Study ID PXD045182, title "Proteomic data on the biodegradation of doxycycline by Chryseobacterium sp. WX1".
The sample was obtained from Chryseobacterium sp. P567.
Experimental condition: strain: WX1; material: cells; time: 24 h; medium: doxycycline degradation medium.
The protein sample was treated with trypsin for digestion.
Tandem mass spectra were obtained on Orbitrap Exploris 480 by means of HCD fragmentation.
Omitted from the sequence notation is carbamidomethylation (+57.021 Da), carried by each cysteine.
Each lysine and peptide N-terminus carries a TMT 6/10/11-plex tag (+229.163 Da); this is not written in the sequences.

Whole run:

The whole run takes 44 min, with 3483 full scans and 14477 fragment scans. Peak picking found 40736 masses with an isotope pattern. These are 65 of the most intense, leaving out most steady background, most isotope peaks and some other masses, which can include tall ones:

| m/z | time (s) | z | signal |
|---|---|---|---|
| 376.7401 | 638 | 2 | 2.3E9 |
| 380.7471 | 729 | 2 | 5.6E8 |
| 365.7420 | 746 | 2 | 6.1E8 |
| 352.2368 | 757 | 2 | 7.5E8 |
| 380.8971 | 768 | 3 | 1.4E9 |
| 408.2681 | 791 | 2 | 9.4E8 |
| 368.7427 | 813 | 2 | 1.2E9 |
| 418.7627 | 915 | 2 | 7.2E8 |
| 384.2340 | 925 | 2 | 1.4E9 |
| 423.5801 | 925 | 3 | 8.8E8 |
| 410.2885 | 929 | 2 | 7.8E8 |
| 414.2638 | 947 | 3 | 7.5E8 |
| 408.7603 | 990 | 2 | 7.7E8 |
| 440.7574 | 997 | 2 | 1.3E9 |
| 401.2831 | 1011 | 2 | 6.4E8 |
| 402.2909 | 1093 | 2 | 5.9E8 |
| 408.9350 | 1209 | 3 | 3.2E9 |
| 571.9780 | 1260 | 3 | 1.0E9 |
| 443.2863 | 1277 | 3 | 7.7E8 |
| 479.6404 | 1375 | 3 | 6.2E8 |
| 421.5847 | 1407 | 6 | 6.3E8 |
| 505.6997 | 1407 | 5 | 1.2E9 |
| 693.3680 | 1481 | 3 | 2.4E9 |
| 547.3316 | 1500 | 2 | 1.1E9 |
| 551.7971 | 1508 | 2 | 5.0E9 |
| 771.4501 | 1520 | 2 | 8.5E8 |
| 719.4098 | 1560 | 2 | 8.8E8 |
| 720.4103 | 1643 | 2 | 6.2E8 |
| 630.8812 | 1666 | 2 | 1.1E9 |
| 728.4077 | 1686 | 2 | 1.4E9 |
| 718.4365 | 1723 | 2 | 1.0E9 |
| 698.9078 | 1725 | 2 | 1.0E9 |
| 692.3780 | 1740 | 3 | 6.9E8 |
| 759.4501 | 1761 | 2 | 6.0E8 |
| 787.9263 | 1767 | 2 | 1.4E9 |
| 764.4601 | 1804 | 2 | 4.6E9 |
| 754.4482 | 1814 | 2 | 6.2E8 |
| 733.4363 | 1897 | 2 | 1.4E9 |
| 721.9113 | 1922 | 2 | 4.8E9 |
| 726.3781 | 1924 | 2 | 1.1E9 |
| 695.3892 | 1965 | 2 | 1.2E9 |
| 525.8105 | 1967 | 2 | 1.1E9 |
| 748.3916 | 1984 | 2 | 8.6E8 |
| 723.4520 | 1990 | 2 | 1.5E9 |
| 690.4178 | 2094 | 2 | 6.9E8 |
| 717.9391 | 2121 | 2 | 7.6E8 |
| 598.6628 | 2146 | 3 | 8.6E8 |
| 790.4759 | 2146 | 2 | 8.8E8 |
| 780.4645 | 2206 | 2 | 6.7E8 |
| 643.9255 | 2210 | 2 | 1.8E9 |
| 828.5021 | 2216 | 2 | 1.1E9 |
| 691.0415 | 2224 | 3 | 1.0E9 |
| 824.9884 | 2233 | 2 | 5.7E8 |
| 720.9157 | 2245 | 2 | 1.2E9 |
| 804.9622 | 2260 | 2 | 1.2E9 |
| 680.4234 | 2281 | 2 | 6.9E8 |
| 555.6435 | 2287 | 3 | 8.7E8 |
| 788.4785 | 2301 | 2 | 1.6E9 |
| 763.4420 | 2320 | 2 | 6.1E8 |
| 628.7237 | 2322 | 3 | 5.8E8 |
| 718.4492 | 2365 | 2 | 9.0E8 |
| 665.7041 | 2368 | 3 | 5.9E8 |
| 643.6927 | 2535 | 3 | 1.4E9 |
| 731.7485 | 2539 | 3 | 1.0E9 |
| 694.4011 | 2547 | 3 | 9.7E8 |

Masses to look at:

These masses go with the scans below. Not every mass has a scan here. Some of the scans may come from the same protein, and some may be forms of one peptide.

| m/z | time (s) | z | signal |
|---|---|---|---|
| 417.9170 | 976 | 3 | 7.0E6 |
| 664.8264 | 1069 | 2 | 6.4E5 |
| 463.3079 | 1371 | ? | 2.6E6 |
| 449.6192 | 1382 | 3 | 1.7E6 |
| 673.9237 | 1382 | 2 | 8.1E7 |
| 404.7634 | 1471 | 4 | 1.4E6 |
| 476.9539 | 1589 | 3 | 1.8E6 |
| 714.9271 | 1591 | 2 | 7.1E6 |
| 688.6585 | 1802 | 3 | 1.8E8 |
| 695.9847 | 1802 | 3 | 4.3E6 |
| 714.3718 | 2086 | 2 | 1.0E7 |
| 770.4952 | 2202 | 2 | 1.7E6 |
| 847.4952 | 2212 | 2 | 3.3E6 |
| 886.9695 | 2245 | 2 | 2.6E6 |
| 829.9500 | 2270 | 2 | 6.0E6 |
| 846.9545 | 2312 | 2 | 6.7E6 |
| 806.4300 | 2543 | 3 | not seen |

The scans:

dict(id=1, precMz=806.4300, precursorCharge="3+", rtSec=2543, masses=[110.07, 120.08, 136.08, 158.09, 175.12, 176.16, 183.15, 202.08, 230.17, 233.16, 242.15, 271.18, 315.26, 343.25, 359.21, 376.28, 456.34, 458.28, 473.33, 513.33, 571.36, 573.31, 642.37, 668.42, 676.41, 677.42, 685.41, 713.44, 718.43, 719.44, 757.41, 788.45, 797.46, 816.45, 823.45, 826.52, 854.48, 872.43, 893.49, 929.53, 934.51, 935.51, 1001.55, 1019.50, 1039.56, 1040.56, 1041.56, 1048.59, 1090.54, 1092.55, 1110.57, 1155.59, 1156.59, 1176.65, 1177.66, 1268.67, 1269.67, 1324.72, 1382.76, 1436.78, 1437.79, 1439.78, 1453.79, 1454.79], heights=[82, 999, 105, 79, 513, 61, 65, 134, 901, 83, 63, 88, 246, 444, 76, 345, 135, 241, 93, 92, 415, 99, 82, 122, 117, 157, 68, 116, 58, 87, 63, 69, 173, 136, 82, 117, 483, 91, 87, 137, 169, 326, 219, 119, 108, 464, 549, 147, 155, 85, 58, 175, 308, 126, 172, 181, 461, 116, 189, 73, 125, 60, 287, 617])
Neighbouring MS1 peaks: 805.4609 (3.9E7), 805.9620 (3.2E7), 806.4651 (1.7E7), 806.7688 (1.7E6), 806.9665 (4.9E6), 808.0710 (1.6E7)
Rank 1: EVPLADFINVAFDDEHK 98%
Protein: 4Fe-4S dicluster domain-containing protein (EU348_18225, A0A411DRM4, Chryseobacterium indologenes)
Fragment ions:
110.07  imm H
120.08  imm F
230.17  whole tag
359.21  b1
376.28  y1
458.28  b2
513.33  y2
642.37  y3
668.42  b4
757.41  y4
854.48  b6
872.43  y5
1001.55  b7
1019.50  y6
1090.54  y7

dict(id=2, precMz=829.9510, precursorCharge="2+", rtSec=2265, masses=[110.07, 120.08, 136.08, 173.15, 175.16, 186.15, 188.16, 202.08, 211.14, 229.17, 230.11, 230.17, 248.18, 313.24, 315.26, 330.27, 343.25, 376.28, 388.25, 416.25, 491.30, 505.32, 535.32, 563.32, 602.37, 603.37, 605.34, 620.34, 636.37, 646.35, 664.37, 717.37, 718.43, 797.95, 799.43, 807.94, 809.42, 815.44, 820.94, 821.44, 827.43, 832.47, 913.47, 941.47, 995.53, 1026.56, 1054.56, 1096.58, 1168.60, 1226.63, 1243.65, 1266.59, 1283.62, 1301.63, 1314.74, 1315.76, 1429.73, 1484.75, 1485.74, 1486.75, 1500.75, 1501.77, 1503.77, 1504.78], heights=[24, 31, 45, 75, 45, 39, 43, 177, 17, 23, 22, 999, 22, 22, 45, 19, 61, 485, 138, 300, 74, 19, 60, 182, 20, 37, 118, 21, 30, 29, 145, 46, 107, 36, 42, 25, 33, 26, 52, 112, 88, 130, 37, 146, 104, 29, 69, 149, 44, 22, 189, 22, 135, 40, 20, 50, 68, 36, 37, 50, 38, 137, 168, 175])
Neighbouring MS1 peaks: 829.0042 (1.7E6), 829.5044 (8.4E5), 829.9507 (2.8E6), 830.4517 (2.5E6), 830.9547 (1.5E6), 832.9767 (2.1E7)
Rank 1: WFTYNLNDK 99%
Protein: 4Fe-4S dicluster domain-containing protein (EU348_18225, A0A411DRM4, Chryseobacterium indologenes)
Fragment ions:
120.08  imm F
136.08  imm Y
230.17  whole tag
376.28  y1
388.25  a1
416.25  b1
491.30  y2
535.32  a2
563.32  b2
605.34  y3
636.37  a3
646.35  b3-H2O
664.37  b3
718.43  y4
799.43  a4
809.42  b4-H2O
815.44  y5-NH3
820.94  precursor-H2O^2+
821.44  precursor-NH3^2+
827.43  b4
832.47  y5
913.47  a5
941.47  b5
995.53  y6
1026.56  a6
1054.56  b6
1096.58  y7
1168.60  b7
1226.63  y8-NH3
1243.65  y8
1266.59  b8-NH3
1283.62  b8

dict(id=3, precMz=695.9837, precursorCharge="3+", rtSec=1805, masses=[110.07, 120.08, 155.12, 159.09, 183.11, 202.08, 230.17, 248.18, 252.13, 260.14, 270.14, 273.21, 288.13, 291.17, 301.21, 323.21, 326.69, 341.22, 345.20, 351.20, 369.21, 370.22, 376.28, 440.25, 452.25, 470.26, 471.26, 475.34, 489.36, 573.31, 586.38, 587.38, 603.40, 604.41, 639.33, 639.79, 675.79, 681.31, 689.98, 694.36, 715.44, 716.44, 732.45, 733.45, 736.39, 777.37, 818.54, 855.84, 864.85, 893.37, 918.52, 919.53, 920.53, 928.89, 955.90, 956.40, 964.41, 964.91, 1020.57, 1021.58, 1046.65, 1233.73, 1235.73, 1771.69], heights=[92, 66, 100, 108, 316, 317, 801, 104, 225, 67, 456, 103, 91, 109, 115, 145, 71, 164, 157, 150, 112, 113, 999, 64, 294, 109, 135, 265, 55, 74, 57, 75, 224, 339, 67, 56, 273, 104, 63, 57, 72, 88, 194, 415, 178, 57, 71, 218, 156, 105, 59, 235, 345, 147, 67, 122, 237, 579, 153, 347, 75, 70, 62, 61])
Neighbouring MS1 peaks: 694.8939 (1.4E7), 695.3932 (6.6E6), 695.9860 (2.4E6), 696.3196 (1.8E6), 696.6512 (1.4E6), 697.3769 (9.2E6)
Rank 1: ACSTGAMTFGDMNDK with a sodium ion in place of a proton (+21.982 Da); the site is not settled 40% / other 60%
Protein: 4Fe-4S dicluster domain-containing protein (EU348_18225, A0A411DRM4, Chryseobacterium indologenes), if the peptide is right
Fragment ions:
120.08  imm F
230.17  whole tag
273.21  a1
301.21  b1
376.28  y1
689.98  precursor-H2O^3+
736.39  y4
777.37  b6
893.37  y14^2+

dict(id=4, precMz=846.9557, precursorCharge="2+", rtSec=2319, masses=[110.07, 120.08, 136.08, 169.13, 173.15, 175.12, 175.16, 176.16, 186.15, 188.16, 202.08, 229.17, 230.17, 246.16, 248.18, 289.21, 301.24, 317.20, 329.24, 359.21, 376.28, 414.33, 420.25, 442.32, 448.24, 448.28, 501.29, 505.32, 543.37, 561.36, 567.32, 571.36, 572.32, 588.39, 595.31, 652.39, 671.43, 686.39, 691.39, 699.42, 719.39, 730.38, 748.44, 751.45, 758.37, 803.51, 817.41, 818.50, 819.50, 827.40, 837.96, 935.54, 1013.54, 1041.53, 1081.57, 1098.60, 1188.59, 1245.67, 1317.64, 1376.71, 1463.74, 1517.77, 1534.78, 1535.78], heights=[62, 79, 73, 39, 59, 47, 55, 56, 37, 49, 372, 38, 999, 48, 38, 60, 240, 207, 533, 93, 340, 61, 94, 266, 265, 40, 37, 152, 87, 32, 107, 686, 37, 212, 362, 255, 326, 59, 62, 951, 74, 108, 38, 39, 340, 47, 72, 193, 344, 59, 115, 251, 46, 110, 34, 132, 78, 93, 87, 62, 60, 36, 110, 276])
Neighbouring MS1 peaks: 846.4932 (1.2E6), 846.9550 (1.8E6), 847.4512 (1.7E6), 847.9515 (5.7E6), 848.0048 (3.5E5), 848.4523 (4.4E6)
Rank 1: SMFYSPVFEK 99%
Protein: LysM peptidoglycan-binding domain-containing protein (EU348_17210, A0A411DU55, Chryseobacterium indologenes)
Fragment ions:
120.08  imm F
136.08  imm Y
230.17  whole tag
289.21  a1
317.20  b1
376.28  y1
420.25  a2
448.24  b2
505.32  y2
567.32  a3
595.31  b3
652.39  y3
730.38  a4
751.45  y4
758.37  b4
827.40  b5-H2O
837.96  precursor-H2O^2+
935.54  y6
1013.54  a7
1041.53  b7
1081.57  y7-NH3
1098.60  y7
1188.59  b8
1245.67  y8
1317.64  b9
1376.71  y9

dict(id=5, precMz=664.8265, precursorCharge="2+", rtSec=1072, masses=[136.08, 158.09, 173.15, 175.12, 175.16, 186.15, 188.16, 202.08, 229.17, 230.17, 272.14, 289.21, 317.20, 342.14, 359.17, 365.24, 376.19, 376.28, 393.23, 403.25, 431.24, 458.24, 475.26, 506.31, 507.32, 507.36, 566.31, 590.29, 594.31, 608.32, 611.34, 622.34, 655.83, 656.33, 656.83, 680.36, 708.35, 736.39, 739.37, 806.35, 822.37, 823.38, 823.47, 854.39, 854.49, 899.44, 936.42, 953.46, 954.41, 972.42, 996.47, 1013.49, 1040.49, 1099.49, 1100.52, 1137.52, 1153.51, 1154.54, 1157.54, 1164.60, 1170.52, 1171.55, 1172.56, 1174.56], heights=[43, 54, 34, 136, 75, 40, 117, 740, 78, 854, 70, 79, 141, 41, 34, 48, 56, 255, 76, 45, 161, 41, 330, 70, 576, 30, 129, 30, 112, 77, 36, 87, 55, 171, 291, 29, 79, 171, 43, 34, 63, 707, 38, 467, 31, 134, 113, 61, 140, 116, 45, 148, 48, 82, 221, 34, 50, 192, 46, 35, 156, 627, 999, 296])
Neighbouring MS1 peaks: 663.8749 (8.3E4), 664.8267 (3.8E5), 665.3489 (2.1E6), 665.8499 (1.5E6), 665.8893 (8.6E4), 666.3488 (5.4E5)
Rank 1: YTNMDVSNR 99%
Protein: ABC transporter permease (EG352_01960, A0AAD0YPV8, Chryseobacterium indologenes)
Fragment ions:
136.08  imm Y
158.09  y1-NH3
175.12  y1
230.17  whole tag
272.14  y2-NH3
359.17  y3-NH3
365.24  a1
376.19  y3
393.23  b1
458.24  y4-NH3
475.26  y4
590.29  y5
608.32  b3
739.37  b4
854.39  b5
936.42  y8
953.46  b6
1040.49  b7
1137.52  b8-NH3
1154.54  b8

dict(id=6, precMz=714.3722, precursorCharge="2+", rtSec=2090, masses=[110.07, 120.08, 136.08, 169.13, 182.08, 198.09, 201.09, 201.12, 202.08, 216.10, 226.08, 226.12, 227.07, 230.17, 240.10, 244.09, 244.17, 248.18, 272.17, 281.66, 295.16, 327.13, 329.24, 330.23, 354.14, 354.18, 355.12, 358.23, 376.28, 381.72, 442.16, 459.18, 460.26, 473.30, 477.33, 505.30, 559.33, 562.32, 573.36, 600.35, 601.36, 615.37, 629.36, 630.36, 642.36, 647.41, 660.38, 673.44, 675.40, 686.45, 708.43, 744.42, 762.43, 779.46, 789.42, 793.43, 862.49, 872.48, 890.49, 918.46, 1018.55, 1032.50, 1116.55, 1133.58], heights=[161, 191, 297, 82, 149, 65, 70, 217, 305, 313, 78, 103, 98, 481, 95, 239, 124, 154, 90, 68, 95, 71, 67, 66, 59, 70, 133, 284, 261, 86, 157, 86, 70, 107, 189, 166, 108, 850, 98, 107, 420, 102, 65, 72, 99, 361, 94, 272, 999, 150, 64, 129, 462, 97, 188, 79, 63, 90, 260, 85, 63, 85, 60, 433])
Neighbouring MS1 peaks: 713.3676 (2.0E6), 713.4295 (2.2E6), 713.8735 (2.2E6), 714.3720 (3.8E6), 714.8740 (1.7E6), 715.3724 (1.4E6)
Rank 1: QFGISQQDLY 99%
Protein: LysM peptidoglycan-binding domain-containing protein (EU348_17210, A0A411DU55, Chryseobacterium indologenes)
Fragment ions:
120.08  imm F
136.08  imm Y
182.08  y1
198.09  internal SQ-H2O
201.12  internal IS
216.10  internal SQ
230.17  whole tag
244.09  internal QD
295.16  y2
330.23  a1
358.23  b1
459.18  internal SQQD
505.30  b2
562.32  b3
647.41  a4
675.40  b4
744.42  b5-H2O
762.43  b5
862.49  a6
872.48  b6-H2O
890.49  b6
1018.55  b7
1116.55  b8-NH3
1133.58  b8

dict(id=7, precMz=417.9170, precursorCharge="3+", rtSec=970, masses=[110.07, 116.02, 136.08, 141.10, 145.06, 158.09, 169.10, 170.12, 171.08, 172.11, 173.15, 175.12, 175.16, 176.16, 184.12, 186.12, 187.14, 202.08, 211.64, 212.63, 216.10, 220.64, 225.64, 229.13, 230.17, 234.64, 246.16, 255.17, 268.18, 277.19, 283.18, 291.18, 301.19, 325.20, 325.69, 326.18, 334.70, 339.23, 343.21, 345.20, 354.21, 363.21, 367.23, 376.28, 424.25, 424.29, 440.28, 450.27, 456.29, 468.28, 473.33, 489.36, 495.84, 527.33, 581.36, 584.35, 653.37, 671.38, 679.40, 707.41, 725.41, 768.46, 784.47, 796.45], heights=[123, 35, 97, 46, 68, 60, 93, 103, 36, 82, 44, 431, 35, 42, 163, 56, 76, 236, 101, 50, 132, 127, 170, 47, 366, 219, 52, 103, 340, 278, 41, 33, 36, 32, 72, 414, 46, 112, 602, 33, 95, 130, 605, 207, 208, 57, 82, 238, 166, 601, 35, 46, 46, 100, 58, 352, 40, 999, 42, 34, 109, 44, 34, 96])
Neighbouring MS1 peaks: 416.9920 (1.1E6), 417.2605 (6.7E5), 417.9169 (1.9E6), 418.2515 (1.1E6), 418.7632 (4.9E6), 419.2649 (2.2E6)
Rank 1: HTISGALPAR 99%
Protein: 4Fe-4S dicluster domain-containing protein (EU348_18225, A0A411DRM4, Chryseobacterium indologenes)
Fragment ions:
110.07  imm H
141.10  internal PA-CO
145.06  internal SG
158.09  y1-NH3
169.10  internal PA
172.11  y3^2+
175.12  y1
184.12  b1^2+
216.10  internal SGA
225.64  b2-H2O^2+
229.13  y2-NH3
230.17  whole tag
234.64  b2^2+
246.16  y2
291.18  b3^2+
325.20  y3-H2O
325.69  b4-H2O^2+
326.18  y3-NH3
334.70  b4^2+
339.23  a1
343.21  y3
354.21  b5-H2O^2+
363.21  b5^2+
367.23  b1
440.28  a2
450.27  b2-H2O
456.29  y4
468.28  b2
527.33  y5
581.36  b3
584.35  y6
653.37  y7-H2O
671.38  y7
707.41  b5-H2O
725.41  b5
768.46  a6
784.47  y8
796.45  b6

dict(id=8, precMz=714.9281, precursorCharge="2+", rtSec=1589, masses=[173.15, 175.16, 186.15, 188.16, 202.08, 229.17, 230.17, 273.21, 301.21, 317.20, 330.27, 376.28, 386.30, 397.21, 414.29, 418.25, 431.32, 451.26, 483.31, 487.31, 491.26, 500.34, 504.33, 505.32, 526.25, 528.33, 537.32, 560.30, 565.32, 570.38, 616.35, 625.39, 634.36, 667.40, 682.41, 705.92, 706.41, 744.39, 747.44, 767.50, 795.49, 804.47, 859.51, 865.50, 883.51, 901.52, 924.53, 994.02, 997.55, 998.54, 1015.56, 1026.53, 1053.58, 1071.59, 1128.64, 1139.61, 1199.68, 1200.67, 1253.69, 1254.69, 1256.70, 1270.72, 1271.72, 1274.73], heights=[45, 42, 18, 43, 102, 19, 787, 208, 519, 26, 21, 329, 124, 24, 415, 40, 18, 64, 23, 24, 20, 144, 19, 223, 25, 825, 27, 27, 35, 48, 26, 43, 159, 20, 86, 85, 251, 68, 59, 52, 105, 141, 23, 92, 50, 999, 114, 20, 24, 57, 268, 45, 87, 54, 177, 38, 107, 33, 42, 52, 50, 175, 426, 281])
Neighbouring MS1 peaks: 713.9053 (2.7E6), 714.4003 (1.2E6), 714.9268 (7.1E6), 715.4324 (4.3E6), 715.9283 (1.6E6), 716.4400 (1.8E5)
Rank 1: ALNPGLEEK 99%
Protein: LysM peptidoglycan-binding domain-containing protein (EU348_17210, A0A411DU55, Chryseobacterium indologenes)
Fragment ions:
230.17  whole tag
273.21  a1
301.21  b1
376.28  y1
386.30  a2
397.21  internal PGLE
414.29  b2
451.26  y6^2+
487.31  y2-H2O
500.34  a3
505.32  y2
526.25  internal PGLEE
528.33  b3
616.35  y3-H2O
625.39  b4
634.36  y3
682.41  b5
705.92  precursor-H2O^2+
706.41  precursor-NH3^2+
747.44  y4
767.50  a6
795.49  b6
804.47  y5
883.51  y6-H2O
901.52  y6
924.53  b7
997.55  y7-H2O
998.54  y7-NH3
1015.56  y7
1053.58  b8
1128.64  y8

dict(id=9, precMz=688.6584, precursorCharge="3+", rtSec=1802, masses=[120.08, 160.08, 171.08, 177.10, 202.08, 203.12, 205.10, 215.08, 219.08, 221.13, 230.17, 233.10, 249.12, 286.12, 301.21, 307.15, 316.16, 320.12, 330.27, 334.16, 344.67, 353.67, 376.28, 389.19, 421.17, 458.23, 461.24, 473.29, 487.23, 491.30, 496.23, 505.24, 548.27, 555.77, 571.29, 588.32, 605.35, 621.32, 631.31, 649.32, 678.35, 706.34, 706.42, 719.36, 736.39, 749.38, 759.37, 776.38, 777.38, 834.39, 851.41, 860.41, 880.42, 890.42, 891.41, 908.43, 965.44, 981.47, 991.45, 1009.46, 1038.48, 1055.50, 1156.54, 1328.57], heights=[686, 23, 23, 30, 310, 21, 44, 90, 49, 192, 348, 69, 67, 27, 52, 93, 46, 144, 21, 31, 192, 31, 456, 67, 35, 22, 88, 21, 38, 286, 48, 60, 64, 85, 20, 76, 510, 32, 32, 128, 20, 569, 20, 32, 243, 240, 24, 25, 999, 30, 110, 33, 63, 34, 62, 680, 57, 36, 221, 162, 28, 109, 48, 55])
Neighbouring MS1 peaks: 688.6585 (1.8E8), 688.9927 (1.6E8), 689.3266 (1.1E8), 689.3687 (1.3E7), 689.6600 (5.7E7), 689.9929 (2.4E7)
Rank 1: ACSTGAMTFGDMNDK 99%
Protein: 4Fe-4S dicluster domain-containing protein (EU348_18225, A0A411DRM4, Chryseobacterium indologenes)
Fragment ions:
120.08  imm F
177.10  internal FG-CO
205.10  internal FG
215.08  internal MT-H2O
221.13  internal TF-CO
230.17  whole tag
233.10  internal MT
249.12  internal TF
301.21  b1
320.12  internal FGD
376.28  y1
421.17  internal TFGD
461.24  b2
473.29  y2-H2O
491.30  y2
548.27  b3
588.32  y3-NH3
605.35  y3
621.32  a4
631.31  b4-H2O
649.32  b4
678.35  a5
706.34  b5
719.36  y4-NH3
736.39  y4
749.38  a6
759.37  b6-H2O
777.38  b6
834.39  y5-NH3
851.41  y5
880.42  a7
891.41  y6-NH3
908.43  b7
981.47  a8
991.45  b8-H2O
1009.46  b8
1038.48  y7-NH3
1055.50  y7
1156.54  b9
1328.57  b11

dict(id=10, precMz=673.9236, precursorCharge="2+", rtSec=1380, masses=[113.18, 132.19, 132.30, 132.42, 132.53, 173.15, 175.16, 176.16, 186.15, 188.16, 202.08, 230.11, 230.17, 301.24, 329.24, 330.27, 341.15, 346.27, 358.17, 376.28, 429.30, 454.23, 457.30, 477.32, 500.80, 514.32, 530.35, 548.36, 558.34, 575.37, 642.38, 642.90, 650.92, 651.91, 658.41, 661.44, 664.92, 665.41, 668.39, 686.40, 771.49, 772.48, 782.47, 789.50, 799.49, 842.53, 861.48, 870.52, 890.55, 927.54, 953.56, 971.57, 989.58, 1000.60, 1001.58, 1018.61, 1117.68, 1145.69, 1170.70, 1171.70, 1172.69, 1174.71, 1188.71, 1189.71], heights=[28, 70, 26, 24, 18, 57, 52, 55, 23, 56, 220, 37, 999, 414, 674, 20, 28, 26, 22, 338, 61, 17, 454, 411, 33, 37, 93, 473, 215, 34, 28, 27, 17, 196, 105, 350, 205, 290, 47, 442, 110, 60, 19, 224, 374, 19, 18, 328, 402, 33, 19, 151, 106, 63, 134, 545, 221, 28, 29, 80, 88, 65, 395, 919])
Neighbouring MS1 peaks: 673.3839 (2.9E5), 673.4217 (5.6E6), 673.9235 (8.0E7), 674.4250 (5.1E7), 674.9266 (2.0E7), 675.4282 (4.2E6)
Rank 1: VQTQLATK 99%
Protein: LysM peptidoglycan-binding domain-containing protein (EU348_17210, A0A411DU55, Chryseobacterium indologenes)
Fragment ions:
230.11  internal QT
230.17  whole tag
301.24  a1
329.24  b1
358.17  internal QTQ
376.28  y1
429.30  a2
457.30  b2
477.32  y2
500.80  y7-H2O^2+
530.35  a3
548.36  y3
558.34  b3
658.41  a4
661.44  y4
664.92  precursor-H2O^2+
665.41  precursor-NH3^2+
668.39  b4-H2O
686.40  b4
771.49  y5-H2O
772.48  y5-NH3
782.47  b5-NH3
789.50  y5
799.49  b5
842.53  a6
870.52  b6
890.55  y6
953.56  b7-H2O
971.57  b7
1000.60  y7-H2O
1001.58  y7-NH3
1018.61  y7

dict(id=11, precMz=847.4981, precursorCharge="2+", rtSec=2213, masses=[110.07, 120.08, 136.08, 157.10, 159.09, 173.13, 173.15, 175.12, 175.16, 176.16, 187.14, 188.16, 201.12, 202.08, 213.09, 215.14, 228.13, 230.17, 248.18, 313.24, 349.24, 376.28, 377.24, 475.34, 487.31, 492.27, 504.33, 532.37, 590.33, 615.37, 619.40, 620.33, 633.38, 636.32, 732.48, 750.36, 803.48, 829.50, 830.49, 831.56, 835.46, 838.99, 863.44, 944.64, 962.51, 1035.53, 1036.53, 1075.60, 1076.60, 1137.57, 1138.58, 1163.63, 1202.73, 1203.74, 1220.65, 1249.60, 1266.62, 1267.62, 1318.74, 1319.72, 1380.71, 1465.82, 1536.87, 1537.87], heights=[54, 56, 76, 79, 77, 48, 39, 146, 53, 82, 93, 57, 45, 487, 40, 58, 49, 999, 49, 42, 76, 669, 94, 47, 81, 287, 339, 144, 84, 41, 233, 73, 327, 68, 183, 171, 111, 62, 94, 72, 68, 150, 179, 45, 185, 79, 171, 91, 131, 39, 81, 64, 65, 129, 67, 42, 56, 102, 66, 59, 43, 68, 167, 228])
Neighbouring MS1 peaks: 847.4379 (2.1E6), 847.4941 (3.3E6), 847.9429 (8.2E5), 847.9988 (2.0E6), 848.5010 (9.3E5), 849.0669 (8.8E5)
Rank 1: FDGSNLVLSGVK 99%
Protein: 4Fe-4S dicluster domain-containing protein (EU348_18225, A0A411DRM4, Chryseobacterium indologenes)
Fragment ions:
120.08  imm F
230.17  whole tag
349.24  a1
376.28  y1
377.24  b1
475.34  y2
492.27  b2
532.37  y3
619.40  y4
636.32  b4
732.48  y5
750.36  b5
831.56  y6
835.46  a6
838.99  precursor-NH3^2+
863.44  b6
944.64  y7
962.51  b7
1075.60  b8
1202.73  y10

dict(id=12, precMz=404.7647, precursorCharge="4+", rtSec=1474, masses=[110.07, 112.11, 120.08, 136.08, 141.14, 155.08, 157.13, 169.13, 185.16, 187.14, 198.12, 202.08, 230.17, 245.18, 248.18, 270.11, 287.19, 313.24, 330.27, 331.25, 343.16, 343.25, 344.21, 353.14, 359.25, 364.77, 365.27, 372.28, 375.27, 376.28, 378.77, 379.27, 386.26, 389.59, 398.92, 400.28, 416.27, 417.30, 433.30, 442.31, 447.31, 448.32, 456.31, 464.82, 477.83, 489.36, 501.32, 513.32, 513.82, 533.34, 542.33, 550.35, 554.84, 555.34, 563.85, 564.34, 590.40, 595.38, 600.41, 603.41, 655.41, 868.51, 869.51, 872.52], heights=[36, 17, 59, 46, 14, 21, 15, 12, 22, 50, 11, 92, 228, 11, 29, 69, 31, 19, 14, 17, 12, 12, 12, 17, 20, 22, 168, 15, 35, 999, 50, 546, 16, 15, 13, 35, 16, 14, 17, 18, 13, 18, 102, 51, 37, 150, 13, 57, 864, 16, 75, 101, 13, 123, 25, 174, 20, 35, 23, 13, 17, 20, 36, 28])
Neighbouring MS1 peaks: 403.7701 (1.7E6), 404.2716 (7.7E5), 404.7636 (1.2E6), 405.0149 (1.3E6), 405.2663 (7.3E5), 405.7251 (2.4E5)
Rank 1: GLKPGESIK 75% / other 25%
Protein: a variant or close relative of LysM peptidoglycan-binding domain-containing protein (EU348_17210, A0A411DU55, Chryseobacterium indologenes), if the peptide is right
Fragment ions:
155.08  internal PG
230.17  whole tag
245.18  y2^2+
287.19  b1
344.21  y4-H2O^2+
359.25  y1-NH3
372.28  a2
376.28  y1
379.27  b3^2+
400.28  b2
456.31  b5^2+
489.36  y2
555.34  b7-H2O^2+
564.34  b7^2+

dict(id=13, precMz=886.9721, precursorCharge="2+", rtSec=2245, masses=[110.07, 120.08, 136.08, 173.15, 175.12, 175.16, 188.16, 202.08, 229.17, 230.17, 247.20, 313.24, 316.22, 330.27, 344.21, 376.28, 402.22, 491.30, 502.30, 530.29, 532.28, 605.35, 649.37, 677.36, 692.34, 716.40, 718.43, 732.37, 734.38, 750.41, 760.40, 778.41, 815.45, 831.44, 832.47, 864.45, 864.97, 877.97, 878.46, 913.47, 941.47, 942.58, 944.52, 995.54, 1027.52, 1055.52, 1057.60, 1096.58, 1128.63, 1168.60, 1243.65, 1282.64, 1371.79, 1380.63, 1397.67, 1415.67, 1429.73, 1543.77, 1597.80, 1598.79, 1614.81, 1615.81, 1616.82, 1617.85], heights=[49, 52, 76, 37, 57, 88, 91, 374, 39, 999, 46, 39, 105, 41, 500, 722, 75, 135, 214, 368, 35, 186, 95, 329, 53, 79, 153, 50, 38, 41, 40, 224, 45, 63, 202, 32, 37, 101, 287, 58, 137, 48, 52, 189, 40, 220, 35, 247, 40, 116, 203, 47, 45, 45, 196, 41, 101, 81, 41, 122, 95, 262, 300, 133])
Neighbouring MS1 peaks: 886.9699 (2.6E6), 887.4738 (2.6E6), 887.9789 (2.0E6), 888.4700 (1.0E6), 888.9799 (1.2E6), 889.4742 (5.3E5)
Compared with scan 2, this peptide measures about 114.04 Da heavier. Recurring here: that scan's y1, y2, y3, y4, y5, y6, y7 and y8. Shifted by that mass: that scan's b1 to 530.29 (b2 here), b2 to 677.36 (b3 here), b3 to 778.41 (b4 here), b4 to 941.47 (b5 here), b5 to 1055.52 (b6 here).
Rank 1: NWFTYNLNDK 99%
Protein: 4Fe-4S dicluster domain-containing protein (EU348_18225, A0A411DRM4, Chryseobacterium indologenes)
Fragment ions:
120.08  imm F
136.08  imm Y
230.17  whole tag
316.22  a1
344.21  b1
376.28  y1
491.30  y2
502.30  a2
530.29  b2
605.35  y3
649.37  a3
677.36  b3
718.43  y4
750.41  a4
760.40  b4-H2O
778.41  b4
815.45  y5-NH3
832.47  y5
877.97  precursor-H2O^2+
878.46  precursor-NH3^2+
913.47  a5
941.47  b5
995.54  y6
1027.52  a6
1055.52  b6
1096.58  y7
1168.60  b7
1243.65  y8
1282.64  b8
1380.63  b9-NH3
1397.67  b9
1429.73  y9

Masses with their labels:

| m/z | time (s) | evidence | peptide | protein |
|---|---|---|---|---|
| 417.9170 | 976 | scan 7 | HTISGALPAR | 4Fe-4S dicluster domain-containing protein (A0A411DRM4) |
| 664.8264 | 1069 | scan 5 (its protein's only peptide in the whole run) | YTNMDVSNR | ABC transporter permease (A0AAD0YPV8) (rests on one peptide) |
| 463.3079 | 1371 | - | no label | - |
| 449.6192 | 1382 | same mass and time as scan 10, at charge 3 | VQTQLATK | LysM peptidoglycan-binding domain-containing protein (A0A411DU55) |
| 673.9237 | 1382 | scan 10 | VQTQLATK | LysM peptidoglycan-binding domain-containing protein (A0A411DU55) |
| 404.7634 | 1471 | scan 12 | GLKPGESIK (uncertain) | a variant or close relative of LysM peptidoglycan-binding domain-containing protein (A0A411DU55), if the peptide is right |
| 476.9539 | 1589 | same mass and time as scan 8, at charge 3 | ALNPGLEEK | LysM peptidoglycan-binding domain-containing protein (A0A411DU55) |
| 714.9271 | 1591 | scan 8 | ALNPGLEEK | LysM peptidoglycan-binding domain-containing protein (A0A411DU55) |
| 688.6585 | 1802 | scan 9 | ACSTGAMTFGDMNDK | 4Fe-4S dicluster domain-containing protein (A0A411DRM4) |
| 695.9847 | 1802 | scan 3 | ACSTGAMTFGDMNDK plus a sodium ion in place of a proton (+21.982 Da), site not determined (only a guess) | 4Fe-4S dicluster domain-containing protein (A0A411DRM4), if the peptide is right |
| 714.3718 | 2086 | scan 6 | QFGISQQDLY | LysM peptidoglycan-binding domain-containing protein (A0A411DU55) |
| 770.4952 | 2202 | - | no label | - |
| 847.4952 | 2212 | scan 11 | FDGSNLVLSGVK | 4Fe-4S dicluster domain-containing protein (A0A411DRM4) |
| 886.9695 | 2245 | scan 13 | NWFTYNLNDK | 4Fe-4S dicluster domain-containing protein (A0A411DRM4) |
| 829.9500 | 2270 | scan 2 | WFTYNLNDK | 4Fe-4S dicluster domain-containing protein (A0A411DRM4) |
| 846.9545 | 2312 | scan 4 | SMFYSPVFEK | LysM peptidoglycan-binding domain-containing protein (A0A411DU55) |
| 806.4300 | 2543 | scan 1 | EVPLADFINVAFDDEHK | 4Fe-4S dicluster domain-containing protein (A0A411DRM4) |

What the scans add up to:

- Scans 1, 2, 7, 9, 11 and 13: 6 peptides of 4Fe-4S dicluster domain-containing protein (EU348_18225, A0A411DRM4, Chryseobacterium indologenes). These scans cover residues 661-672, 700-716, 725-734, 897-906 and 968-982 of its 1020 residues. Scan 3 may belong here too.
- Scans 4, 6, 8 and 10: 4 peptides of LysM peptidoglycan-binding domain-containing protein (EU348_17210, A0A411DU55, Chryseobacterium indologenes). These scans cover residues 187-205, 532-541 and 612-619 of its 643 residues. Scan 12 may belong here too.